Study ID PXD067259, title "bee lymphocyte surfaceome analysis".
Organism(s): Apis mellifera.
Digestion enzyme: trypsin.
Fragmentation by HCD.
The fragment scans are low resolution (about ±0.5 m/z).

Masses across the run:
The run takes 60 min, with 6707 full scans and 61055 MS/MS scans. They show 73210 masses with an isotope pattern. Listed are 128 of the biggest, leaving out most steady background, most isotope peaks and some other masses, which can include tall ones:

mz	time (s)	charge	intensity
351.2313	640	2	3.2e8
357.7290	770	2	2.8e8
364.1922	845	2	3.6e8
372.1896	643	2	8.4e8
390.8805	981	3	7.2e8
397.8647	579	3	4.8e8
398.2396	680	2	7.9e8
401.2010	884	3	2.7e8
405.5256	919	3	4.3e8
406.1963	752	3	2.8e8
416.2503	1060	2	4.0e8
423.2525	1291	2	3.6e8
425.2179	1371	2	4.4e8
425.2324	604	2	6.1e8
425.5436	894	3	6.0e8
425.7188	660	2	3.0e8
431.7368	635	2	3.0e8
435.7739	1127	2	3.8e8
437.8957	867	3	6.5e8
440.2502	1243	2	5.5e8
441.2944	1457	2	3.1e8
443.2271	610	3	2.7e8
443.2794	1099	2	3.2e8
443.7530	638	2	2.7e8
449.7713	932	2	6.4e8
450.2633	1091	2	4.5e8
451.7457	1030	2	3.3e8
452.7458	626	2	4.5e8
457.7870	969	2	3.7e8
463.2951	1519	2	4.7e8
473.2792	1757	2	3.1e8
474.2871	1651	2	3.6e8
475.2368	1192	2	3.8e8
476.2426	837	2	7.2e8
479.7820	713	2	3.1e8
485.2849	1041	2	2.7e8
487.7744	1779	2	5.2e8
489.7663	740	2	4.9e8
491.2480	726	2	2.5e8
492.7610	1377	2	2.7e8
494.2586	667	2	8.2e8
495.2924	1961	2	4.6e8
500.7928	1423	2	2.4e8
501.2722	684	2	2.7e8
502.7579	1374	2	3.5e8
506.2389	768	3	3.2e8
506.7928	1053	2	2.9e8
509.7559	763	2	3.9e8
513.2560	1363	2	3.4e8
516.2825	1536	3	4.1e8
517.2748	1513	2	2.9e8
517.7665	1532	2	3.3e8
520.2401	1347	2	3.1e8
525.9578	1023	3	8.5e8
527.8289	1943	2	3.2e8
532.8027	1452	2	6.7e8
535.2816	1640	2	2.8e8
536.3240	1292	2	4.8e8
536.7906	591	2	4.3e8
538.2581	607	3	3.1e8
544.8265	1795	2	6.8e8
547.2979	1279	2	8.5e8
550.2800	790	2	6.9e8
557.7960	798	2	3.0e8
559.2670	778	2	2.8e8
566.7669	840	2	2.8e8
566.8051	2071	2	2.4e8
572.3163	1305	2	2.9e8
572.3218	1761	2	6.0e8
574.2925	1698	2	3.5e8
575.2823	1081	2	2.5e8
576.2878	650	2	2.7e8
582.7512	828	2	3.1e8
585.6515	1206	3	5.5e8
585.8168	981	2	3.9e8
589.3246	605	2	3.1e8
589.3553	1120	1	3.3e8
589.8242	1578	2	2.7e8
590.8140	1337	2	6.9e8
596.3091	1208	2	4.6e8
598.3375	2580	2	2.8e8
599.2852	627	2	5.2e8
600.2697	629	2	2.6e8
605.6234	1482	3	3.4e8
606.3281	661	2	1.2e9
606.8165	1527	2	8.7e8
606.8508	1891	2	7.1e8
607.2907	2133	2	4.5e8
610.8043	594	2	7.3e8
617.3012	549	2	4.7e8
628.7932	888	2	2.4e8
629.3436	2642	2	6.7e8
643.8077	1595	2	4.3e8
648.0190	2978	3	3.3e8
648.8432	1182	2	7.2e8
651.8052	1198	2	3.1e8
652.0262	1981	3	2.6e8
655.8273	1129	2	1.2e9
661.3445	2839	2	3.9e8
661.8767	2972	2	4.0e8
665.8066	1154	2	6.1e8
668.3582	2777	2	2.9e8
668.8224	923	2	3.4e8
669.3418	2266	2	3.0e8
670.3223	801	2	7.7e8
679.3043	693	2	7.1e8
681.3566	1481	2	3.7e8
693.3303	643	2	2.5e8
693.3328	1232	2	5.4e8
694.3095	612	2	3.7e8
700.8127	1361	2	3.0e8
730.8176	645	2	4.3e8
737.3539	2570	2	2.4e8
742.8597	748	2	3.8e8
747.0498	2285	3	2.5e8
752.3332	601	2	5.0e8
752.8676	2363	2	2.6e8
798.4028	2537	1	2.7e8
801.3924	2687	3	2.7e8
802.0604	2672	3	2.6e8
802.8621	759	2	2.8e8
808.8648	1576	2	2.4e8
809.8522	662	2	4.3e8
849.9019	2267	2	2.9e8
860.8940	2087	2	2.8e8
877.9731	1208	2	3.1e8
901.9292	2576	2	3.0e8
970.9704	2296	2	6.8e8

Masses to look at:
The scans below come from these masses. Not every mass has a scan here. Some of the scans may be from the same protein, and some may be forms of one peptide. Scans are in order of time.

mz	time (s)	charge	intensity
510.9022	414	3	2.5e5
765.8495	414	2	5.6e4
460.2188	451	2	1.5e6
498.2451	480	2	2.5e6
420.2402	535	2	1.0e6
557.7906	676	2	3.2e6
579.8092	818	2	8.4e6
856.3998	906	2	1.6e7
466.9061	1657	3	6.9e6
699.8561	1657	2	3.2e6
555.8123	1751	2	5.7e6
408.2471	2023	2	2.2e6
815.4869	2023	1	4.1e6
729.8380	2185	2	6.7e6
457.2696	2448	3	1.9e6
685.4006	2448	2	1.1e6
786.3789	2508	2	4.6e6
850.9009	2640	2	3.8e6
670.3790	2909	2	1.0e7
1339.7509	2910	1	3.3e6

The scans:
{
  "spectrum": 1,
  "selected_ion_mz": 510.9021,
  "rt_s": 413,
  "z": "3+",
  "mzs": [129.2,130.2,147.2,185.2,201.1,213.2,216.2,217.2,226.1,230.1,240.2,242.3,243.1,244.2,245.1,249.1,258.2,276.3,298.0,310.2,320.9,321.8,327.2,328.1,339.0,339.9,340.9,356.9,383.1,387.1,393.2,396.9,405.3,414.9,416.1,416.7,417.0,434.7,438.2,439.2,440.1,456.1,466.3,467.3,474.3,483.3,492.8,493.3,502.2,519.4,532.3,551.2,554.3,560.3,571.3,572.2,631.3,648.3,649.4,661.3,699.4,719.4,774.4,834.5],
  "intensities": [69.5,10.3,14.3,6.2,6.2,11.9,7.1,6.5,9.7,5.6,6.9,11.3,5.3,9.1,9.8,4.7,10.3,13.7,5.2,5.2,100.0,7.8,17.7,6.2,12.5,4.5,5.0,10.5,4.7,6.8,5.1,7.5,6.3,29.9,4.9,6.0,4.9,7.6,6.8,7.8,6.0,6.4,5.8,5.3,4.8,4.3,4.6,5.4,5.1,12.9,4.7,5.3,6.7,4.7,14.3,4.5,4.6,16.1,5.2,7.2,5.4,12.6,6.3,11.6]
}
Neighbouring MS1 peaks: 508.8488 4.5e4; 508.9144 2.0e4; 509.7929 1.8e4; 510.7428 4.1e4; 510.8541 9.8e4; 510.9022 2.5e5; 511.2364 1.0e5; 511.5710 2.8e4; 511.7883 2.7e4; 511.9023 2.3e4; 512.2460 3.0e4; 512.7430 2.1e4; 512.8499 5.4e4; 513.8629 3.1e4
Possible identities: {"LKPDNEDAENEEK": "almost certain, 99%"}
Ions assigned: y1 147.2, y2 276.3, y3 405.3, y4 519.4, y5 648.3, y6 719.4, y7 834.5, b2 242.3, y1-18 129.2, y2-18 258.2, y5 M+1 649.4

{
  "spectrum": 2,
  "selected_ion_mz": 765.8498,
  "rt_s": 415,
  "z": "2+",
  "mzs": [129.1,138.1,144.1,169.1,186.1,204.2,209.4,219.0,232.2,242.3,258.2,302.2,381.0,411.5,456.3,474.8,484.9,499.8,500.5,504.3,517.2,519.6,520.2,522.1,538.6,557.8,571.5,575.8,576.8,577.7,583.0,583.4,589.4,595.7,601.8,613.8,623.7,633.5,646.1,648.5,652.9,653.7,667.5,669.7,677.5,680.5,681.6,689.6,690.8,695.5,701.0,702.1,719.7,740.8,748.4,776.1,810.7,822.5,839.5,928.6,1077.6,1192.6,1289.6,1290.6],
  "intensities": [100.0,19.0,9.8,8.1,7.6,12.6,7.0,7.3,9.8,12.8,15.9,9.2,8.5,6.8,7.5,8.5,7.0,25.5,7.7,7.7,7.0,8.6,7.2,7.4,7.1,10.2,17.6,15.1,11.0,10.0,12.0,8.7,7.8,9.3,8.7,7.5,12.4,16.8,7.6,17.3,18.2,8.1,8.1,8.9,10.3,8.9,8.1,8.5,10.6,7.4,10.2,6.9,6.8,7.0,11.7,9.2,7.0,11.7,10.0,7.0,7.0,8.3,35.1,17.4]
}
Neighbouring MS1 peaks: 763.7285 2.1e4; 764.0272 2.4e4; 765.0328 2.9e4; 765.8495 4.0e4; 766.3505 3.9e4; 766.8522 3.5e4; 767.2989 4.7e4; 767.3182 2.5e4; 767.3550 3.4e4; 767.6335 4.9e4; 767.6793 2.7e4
Possible identities: {"LKPDNEDAENEEK": "highly likely, 90%"}
Ions assigned: y5 648.5, y9 1077.6, y10 1192.6, y11 1289.6, b2 242.3, y1-18 129.1, y2-18 258.2, b6-17 680.5, y11 M+1 1290.6

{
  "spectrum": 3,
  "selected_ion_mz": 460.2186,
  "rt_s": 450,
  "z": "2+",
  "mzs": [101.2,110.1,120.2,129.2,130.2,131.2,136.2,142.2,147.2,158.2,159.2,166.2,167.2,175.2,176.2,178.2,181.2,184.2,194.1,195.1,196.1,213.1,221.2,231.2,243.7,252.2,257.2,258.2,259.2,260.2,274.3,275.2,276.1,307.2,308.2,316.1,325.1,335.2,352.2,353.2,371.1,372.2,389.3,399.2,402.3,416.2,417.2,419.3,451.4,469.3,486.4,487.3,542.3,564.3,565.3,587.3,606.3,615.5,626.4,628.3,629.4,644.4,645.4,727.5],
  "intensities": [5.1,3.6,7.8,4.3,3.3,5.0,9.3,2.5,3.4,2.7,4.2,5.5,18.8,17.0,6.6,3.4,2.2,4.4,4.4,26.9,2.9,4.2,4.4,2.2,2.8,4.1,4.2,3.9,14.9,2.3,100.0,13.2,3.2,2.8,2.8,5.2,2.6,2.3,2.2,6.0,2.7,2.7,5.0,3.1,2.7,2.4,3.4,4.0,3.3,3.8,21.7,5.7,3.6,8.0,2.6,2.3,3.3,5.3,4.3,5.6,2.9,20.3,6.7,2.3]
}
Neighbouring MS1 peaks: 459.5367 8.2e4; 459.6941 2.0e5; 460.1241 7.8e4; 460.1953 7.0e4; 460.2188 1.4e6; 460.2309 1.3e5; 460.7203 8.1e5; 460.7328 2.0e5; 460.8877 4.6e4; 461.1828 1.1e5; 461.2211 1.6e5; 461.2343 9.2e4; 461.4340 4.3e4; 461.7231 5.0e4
Possible identities: {"QM[Oxidation]GTPDVR": "almost certain, 99%"}
Ions assigned: y1 175.2, y2 274.3, y3 389.3, y4 486.4, y5 587.3, y6 644.4, y1-17 158.2, y4-17 469.3, y6-18 626.4, b2-17 259.2, b3-17 316.1, b6-18 628.3, a1 101.2, y4 M+1 487.3, y6 M+1 645.4

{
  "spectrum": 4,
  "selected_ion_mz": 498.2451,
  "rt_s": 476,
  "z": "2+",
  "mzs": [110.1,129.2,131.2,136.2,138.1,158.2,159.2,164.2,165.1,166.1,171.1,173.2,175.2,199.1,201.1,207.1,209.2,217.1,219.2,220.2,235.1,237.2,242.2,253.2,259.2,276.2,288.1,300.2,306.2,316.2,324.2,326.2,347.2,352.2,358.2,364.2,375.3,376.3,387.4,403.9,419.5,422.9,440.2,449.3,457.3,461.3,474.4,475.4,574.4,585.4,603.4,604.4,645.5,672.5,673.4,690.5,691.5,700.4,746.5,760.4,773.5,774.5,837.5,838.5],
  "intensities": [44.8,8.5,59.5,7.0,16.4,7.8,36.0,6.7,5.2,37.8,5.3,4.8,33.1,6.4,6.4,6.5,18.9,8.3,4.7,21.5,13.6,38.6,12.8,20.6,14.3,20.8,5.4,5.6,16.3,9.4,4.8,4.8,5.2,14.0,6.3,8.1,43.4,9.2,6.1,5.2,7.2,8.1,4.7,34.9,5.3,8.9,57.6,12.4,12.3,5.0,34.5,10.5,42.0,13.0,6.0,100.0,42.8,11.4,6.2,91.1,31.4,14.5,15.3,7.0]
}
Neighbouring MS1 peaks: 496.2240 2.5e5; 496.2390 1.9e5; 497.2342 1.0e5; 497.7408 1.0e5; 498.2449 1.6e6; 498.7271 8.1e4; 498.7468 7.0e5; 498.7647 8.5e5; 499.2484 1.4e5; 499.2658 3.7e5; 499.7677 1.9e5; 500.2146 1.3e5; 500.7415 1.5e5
Possible identities: {"SAM[Oxidation]SEVVTR": "almost certain, 99%"}
Ions assigned: y1 175.2, y2 276.2, y3 375.3, y4 474.4, y5 603.4, y6 690.5, y7 837.5, y7(2+) 419.5, b2 159.2, b3 306.2, y1-17 158.2, y2-17 259.2, y3-17 358.2, y4-17 457.3, y5-18 585.4, y6-18 672.5, b3-18 288.1, a2 131.2, y3 M+1 376.3, y4 M+1 475.4, y5 M+1 604.4, y6 M+1 691.5, y7 M+1 838.5

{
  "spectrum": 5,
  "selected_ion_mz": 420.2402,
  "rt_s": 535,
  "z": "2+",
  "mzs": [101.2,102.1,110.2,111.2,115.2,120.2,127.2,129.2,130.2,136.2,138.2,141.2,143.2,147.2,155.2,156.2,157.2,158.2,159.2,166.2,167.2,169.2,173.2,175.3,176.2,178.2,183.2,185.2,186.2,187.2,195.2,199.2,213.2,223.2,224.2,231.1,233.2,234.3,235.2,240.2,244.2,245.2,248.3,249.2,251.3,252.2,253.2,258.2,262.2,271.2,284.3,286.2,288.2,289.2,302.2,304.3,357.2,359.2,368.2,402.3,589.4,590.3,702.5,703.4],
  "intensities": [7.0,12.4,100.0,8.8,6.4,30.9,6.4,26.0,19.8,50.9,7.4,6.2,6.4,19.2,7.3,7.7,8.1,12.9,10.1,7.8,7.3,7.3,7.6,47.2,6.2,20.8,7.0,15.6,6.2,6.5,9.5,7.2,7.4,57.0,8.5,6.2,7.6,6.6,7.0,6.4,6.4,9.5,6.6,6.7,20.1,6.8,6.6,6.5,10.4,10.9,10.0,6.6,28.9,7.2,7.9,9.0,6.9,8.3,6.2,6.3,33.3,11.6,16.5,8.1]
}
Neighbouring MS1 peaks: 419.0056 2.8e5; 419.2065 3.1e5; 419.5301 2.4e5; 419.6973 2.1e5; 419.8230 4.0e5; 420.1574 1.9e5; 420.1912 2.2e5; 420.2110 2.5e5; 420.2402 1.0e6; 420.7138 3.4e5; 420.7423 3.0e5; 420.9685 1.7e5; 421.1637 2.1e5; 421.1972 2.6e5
Possible identities: {"HIATEIR": "highly likely, 95%"}
Ions assigned: y1 175.3, y2 288.2, y5 589.4, y6 702.5, b2 251.3, y1-18 157.2, y1-17 158.2, y2-17 271.2, b2-18 233.2, b3-18 304.3, a2 223.2, y5 M+1 590.3, y6 M+1 703.4

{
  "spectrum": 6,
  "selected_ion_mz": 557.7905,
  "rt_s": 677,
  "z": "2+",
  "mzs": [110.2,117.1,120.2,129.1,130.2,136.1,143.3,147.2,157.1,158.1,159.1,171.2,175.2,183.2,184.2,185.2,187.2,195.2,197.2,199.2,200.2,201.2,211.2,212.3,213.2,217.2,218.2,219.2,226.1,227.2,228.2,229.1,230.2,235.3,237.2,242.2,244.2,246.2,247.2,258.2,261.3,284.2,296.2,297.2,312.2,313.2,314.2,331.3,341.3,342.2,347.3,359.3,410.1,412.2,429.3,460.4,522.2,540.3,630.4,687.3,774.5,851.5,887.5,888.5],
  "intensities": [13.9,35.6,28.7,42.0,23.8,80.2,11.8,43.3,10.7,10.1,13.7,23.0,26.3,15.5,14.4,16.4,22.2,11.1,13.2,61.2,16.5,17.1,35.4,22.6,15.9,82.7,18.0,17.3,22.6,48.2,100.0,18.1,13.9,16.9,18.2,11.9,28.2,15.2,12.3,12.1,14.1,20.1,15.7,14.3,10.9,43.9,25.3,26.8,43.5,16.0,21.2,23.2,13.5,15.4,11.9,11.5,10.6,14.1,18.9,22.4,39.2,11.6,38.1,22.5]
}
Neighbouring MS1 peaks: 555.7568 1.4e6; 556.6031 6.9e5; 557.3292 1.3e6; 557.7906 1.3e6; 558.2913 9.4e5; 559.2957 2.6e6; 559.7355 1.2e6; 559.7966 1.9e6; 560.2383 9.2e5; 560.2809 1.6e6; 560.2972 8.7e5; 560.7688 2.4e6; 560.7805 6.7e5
Possible identities: {"VQLSGPADAEK": "highly likely, 95%"}
Ions assigned: y1 147.2, y3 347.3, y6 630.4, y7 687.3, y8 774.5, y9 887.5, b2 228.2, b3 341.3, y1-18 129.1, b2-17 211.2, a3 313.2, y9 M+1 888.5

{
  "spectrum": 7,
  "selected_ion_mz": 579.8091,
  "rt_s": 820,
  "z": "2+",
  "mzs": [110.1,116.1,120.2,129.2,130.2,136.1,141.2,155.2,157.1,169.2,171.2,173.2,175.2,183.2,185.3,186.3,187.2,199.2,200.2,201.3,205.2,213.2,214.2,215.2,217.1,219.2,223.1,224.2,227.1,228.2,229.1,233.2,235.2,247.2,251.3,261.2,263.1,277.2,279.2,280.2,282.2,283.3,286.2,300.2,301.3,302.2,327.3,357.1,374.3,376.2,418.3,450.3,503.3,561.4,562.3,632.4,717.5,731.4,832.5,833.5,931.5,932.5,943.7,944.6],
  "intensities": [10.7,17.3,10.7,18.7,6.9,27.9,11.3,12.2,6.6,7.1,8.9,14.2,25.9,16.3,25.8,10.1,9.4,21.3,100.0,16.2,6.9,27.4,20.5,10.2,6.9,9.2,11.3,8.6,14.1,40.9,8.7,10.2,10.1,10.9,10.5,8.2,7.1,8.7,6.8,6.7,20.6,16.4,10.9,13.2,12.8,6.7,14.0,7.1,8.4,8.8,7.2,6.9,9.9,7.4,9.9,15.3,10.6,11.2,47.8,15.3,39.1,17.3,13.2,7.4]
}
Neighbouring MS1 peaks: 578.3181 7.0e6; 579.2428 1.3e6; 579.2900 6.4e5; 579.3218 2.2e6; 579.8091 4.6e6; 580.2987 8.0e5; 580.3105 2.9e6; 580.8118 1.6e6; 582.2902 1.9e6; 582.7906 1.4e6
Possible identities: {"NIVTVEEAQR": "almost certain, 99%"}
Ions assigned: y1 175.2, y3 374.3, y4 503.3, y5 632.4, y6 731.4, y7 832.5, y8 931.5, b2 228.2, b3 327.3, y1-18 157.1, y2-17 286.2, a2 200.2, y7 M+1 833.5, y8 M+1 932.5

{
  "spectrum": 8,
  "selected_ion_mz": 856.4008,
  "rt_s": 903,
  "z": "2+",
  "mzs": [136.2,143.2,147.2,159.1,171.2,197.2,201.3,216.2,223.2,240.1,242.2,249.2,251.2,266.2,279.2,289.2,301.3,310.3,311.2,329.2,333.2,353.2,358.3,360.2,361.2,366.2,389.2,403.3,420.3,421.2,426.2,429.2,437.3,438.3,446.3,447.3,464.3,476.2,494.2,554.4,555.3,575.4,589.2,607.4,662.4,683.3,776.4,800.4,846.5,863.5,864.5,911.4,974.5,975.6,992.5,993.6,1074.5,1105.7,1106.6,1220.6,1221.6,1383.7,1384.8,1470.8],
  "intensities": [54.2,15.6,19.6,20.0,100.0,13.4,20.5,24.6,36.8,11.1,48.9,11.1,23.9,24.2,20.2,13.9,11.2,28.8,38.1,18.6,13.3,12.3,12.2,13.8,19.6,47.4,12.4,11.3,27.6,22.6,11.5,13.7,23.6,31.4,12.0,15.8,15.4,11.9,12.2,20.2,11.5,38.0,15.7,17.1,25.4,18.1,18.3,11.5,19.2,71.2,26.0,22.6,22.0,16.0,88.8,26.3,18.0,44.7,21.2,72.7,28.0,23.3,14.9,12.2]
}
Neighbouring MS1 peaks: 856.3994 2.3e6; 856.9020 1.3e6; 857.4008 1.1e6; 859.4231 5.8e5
Possible identities: not identified

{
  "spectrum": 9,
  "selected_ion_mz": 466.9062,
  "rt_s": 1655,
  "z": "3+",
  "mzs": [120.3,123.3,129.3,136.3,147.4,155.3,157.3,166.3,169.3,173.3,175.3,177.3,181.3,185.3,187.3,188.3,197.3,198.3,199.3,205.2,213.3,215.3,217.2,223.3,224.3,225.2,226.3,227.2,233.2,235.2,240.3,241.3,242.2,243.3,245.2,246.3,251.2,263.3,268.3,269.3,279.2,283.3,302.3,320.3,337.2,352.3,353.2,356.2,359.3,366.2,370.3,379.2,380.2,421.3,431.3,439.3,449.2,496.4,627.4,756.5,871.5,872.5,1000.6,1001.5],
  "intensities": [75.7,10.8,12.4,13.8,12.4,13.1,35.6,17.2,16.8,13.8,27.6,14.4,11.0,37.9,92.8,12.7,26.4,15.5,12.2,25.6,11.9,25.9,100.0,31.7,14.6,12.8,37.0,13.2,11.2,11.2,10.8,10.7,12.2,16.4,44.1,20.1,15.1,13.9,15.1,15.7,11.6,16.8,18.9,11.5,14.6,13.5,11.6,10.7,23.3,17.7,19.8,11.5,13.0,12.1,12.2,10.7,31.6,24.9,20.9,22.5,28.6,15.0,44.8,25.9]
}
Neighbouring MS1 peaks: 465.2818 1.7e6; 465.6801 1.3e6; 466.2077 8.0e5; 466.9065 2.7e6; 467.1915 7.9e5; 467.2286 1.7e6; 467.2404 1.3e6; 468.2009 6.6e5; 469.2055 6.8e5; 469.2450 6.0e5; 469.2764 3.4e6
Possible identities: {"IATIEDEMHLAR": "almost certain, 99%"}
Ions assigned: y1 175.3, y2 246.3, y3 359.3, y4 496.4, y5 627.4, y6 756.5, y7 871.5, y8 1000.6, b2 185.3, b3-18 268.3, a2 157.3, y7 M+1 872.5, y8 M+1 1001.5

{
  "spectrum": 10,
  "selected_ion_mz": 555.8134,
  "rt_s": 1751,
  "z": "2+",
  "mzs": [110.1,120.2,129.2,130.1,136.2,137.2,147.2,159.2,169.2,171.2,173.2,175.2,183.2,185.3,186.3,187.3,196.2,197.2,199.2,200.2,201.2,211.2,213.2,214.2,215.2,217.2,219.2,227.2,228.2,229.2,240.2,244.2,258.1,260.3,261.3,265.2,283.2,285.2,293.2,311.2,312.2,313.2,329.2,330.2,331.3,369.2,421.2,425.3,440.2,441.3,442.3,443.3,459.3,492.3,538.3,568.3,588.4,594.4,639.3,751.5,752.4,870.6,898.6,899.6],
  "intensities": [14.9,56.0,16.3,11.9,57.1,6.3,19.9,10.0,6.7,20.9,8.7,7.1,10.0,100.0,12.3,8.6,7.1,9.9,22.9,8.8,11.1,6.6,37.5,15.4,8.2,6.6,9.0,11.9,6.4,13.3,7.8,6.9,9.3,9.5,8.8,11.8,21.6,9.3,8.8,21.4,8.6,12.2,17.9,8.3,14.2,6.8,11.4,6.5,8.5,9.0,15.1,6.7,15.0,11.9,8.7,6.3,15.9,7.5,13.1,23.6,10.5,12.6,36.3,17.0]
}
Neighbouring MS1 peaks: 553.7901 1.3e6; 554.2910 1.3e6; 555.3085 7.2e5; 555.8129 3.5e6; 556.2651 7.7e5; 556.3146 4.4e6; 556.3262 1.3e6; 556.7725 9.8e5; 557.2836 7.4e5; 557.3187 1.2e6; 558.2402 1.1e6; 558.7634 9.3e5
Possible identities: not identified

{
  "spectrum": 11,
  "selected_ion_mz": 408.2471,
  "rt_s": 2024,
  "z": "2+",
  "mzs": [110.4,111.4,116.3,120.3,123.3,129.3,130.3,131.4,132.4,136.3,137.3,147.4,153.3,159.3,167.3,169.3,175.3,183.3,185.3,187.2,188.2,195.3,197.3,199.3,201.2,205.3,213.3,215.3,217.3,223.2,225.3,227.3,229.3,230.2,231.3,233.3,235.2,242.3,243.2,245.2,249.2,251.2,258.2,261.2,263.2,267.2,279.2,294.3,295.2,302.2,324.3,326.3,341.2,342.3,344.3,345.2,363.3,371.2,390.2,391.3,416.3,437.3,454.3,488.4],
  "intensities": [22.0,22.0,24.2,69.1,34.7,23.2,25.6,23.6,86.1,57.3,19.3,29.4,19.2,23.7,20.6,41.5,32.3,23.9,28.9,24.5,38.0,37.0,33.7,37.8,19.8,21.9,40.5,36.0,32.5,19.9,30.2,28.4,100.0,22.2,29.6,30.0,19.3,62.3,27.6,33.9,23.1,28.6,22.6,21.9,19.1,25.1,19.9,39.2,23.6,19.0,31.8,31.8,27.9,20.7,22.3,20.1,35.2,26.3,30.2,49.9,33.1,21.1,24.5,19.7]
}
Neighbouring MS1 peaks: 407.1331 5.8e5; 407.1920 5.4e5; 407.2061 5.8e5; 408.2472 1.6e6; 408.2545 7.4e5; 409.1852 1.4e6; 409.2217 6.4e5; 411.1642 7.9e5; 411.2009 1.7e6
Possible identities: {"LQETLVL": "highly likely, 90%"}
Ions assigned: y2 231.3, y3 344.3, b2 242.3, b3 371.2, y3-18 326.3, b4-18 454.3

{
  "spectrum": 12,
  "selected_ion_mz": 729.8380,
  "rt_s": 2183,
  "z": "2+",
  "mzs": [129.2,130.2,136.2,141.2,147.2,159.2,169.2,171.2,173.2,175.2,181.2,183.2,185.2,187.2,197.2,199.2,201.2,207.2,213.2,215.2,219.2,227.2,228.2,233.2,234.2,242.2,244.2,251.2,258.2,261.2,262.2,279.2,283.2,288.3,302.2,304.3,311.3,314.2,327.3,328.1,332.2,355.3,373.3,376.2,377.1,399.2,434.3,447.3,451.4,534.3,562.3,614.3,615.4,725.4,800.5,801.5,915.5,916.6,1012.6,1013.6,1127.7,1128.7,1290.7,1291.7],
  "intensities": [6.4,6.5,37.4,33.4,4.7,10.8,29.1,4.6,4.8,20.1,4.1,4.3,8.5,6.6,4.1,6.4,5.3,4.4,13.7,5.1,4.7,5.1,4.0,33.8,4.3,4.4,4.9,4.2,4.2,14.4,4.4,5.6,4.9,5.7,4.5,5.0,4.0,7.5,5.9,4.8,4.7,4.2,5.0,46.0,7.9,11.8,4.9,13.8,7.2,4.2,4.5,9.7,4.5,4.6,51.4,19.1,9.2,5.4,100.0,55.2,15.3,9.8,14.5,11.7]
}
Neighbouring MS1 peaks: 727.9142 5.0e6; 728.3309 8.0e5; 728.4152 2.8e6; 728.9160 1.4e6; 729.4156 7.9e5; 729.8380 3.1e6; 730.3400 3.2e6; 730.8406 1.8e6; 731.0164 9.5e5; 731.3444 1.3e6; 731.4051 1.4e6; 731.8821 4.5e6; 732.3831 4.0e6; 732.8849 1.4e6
Possible identities: {"APYDPDWYYIR": "almost certain, 99%"}
Ions assigned: y1 175.2, y2 288.3, y3 451.4, y4 614.3, y5 800.5, y6 915.5, y7 1012.6, y8 1127.7, y9 1290.7, b2 169.2, b3 332.2, b4 447.3, y3-17 434.3, b3-18 314.2, a2 141.2, a3 304.3, imm. Y 136.2, imm. W 159.2, y4 M+1 615.4, y5 M+1 801.5, y6 M+1 916.6, y7 M+1 1013.6, y8 M+1 1128.7, y9 M+1 1291.7

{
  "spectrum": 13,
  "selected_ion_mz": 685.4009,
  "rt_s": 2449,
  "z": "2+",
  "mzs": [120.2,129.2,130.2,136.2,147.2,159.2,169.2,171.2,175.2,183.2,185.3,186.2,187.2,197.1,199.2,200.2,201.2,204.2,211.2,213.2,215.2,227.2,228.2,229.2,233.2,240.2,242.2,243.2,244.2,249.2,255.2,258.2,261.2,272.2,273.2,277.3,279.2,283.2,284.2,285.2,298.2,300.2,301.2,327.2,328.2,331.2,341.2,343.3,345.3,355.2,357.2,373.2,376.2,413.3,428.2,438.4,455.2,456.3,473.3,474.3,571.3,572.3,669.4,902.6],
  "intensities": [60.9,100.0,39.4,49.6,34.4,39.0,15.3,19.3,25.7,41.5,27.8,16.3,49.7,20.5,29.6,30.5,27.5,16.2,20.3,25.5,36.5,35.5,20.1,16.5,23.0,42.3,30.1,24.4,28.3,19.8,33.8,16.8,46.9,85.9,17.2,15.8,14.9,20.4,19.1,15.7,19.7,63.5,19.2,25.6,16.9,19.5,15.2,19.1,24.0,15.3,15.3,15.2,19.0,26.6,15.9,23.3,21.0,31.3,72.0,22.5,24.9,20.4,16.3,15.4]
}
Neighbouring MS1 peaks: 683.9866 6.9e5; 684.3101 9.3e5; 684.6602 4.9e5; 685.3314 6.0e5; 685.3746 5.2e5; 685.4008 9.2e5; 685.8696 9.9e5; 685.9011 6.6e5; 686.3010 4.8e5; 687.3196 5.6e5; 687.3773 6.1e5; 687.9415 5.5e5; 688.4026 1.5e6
Possible identities: {"KEPLSLEELLAK": "highly likely, 90%"}
Ions assigned: y1 147.2, y3 331.2, y8 902.6, b2 258.2, b3 355.2, y1-18 129.2, y2-18 200.2, b2-18 240.2, a3 327.2

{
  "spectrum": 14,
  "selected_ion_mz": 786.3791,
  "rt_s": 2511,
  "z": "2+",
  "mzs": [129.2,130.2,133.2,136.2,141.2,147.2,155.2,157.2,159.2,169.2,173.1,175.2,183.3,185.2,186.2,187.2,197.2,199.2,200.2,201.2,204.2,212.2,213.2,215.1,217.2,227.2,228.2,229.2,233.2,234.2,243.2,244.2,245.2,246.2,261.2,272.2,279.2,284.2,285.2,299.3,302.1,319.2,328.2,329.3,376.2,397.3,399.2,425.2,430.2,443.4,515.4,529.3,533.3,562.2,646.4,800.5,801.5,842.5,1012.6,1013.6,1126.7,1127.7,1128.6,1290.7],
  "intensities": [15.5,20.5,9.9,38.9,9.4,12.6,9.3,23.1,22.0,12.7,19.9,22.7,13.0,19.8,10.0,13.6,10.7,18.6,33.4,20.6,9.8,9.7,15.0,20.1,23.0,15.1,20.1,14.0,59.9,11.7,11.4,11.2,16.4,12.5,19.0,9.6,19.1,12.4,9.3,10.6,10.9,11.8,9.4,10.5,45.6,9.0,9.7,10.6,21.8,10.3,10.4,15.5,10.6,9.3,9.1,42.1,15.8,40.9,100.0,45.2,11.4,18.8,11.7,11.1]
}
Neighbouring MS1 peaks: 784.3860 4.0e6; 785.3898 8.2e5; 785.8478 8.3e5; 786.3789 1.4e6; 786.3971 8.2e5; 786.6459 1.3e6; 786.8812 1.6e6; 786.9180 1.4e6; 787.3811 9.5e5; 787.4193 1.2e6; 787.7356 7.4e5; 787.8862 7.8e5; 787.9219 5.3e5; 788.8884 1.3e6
Against scan 12, this peptide measures about 113.08 Da heavier. The peaks in common include that scan's y1, y5, y7, y8 and y9.
Possible identities: {"LAPYDPDWYYIR": "almost certain, 99%"}
Ions assigned: y1 175.2, y5 800.5, y7 1012.6, y8 1127.7, y9 1290.7, b2 185.2, a2 or y1-18 157.2, imm. Y 136.2, imm. W 159.2, y5 M+1 801.5, y7 M+1 1013.6, y8 M+1 1128.6

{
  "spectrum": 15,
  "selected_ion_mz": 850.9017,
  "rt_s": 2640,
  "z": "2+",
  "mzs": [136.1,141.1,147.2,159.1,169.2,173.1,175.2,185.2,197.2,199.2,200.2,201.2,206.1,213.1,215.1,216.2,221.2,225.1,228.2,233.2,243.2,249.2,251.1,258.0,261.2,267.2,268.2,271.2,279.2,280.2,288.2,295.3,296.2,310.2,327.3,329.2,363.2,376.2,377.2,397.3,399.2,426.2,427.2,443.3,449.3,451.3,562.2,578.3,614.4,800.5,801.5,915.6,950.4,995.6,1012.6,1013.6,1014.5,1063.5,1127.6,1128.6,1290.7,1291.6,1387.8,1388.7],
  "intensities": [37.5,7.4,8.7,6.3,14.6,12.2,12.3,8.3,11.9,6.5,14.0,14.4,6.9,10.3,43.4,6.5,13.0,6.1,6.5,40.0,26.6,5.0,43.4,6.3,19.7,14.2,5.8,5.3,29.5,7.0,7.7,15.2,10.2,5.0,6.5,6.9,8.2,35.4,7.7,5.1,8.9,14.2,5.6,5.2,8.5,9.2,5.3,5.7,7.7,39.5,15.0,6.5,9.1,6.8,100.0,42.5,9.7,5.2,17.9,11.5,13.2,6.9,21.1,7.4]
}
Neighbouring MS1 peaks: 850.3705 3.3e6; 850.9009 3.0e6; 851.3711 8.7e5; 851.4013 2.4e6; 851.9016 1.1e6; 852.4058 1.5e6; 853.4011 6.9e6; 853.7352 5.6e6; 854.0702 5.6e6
Against scan 14, the neutral mass is about 129.05 Da heavier. Recurring here: that scan's y1, y5, y7, y8 and y9.
Possible identities: {"ELAPYDPDWYYIR": "almost certain, 99%"}
Ions assigned: y1 175.2, y2 288.2, y3 451.3, y4 614.4, y5 800.5, y6 915.6, y7 1012.6, y8 1127.6, y9 1290.7, y10 1387.8, b2 243.2, y2-17 271.2, y6-18(2+) 449.3, y7-17 995.6, b2-18 225.1, a2 215.1, imm. Y 136.1, imm. W 159.1, y5 M+1 801.5, y7 M+1 1013.6, y8 M+1 1128.6, y9 M+1 1291.6, y10 M+1 1388.7

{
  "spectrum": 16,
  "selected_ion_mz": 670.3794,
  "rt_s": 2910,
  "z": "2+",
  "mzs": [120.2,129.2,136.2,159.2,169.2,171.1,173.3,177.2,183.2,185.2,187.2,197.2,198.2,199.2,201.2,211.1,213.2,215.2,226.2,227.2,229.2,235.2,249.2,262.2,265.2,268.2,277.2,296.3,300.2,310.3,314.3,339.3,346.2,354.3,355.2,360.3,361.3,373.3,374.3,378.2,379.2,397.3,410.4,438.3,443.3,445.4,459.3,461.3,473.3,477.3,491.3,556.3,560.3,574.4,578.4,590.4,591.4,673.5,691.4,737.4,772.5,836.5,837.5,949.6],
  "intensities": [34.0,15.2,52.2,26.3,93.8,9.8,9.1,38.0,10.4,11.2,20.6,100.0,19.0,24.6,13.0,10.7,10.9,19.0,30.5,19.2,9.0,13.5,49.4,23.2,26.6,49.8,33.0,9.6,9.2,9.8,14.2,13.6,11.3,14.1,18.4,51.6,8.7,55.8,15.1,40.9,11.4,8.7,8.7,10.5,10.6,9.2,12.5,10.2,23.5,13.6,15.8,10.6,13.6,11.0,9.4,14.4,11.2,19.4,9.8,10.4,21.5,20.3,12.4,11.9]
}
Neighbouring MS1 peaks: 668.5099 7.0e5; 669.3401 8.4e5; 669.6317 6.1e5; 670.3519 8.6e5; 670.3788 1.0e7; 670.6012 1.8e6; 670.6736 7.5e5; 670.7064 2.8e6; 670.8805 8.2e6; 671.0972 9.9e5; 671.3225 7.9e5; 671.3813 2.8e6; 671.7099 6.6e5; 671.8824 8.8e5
Possible identities: {"LYTLVTYIPVAS": "almost certain, 99%"}
Ions assigned: y2 177.2, y4 373.3, b2 277.2, b3 378.2, b4 491.3, b5 590.4, b6 691.4, y4-18 355.2, b3-18 360.3, b4-18 473.3, b6-18 673.5, b7-18 836.5, b8-18 949.6, a2 249.2, imm. Y 136.2, b3-18 M+1 361.3, y4 M+1 374.3, b3 M+1 379.2, b7-18 M+1 837.5

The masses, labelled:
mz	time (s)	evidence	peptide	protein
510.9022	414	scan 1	LKPDNEDAENEEK	Probable ATP-dependent RNA helicase DDX23 (A0A7M7GWZ9)
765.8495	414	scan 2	LKPDNEDAENEEK	Probable ATP-dependent RNA helicase DDX23 (A0A7M7GWZ9)
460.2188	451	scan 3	QM[Oxidation]GTPDVR	Large ribosomal subunit protein eL31 (A0A7M7GB39)
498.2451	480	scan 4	SAM[Oxidation]SEVVTR	Large ribosomal subunit protein eL31 (A0A7M7GB39)
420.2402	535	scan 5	HIATEIR	Transmembrane GTPase Marf isoform X1 (A0A7M7IUB9)
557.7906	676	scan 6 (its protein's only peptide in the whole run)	VQLSGPADAEK	COP9 signalosome complex subunit 3 (A0A7M7MNQ3) (rests on one peptide)
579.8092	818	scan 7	NIVTVEEAQR	Transmembrane GTPase Marf isoform X1 (A0A7M7IUB9)
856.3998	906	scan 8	unlabelled	-
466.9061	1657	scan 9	IATIEDEMHLAR	Erlin-1 (A0A7M7R9K8)
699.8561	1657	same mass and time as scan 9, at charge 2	IATIEDEMHLAR	Erlin-1 (A0A7M7R9K8)
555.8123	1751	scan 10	unlabelled	-
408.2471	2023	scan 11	LQETLVL	40S ribosomal protein S19 (H9KEI2)
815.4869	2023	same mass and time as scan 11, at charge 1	LQETLVL	40S ribosomal protein S19 (H9KEI2)
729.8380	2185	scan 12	APYDPDWYYIR	40S ribosomal protein S19 (H9KEI2)
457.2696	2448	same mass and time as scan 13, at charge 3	KEPLSLEELLAK	Probable ATP-dependent RNA helicase DDX23 (A0A7M7GWZ9)
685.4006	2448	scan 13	KEPLSLEELLAK	Probable ATP-dependent RNA helicase DDX23 (A0A7M7GWZ9)
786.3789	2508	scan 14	LAPYDPDWYYIR	40S ribosomal protein S19 (H9KEI2)
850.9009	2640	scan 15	ELAPYDPDWYYIR	40S ribosomal protein S19 (H9KEI2)
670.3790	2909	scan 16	LYTLVTYIPVAS	Large ribosomal subunit protein eL31 (A0A7M7GB39)
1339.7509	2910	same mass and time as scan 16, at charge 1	LYTLVTYIPVAS	Large ribosomal subunit protein eL31 (A0A7M7GB39)

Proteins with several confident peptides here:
- Scans 1, 2 and 13: 2 peptides of Probable ATP-dependent RNA helicase DDX23 (LOC551823, A0A7M7GWZ9). These scans cover residues 123-134 and 544-556 of its 788 residues.
- Scans 3, 4 and 16: 3 peptides of Large ribosomal subunit protein eL31 (413875, A0A7M7GB39). These scans cover residues 11-19, 52-59 and 98-109 of its 123 residues.
- Scans 5 and 7: 2 peptides of Transmembrane GTPase Marf isoform X1 (410263, A0A7M7IUB9). These scans cover residues 66-75 and 371-377 of its 766 residues.
- Scans 11, 12, 14 and 15: 4 peptides of 40S ribosomal protein S19 (726270, H9KEI2). These scans cover residues 44-56 and 148-154 of its 154 residues.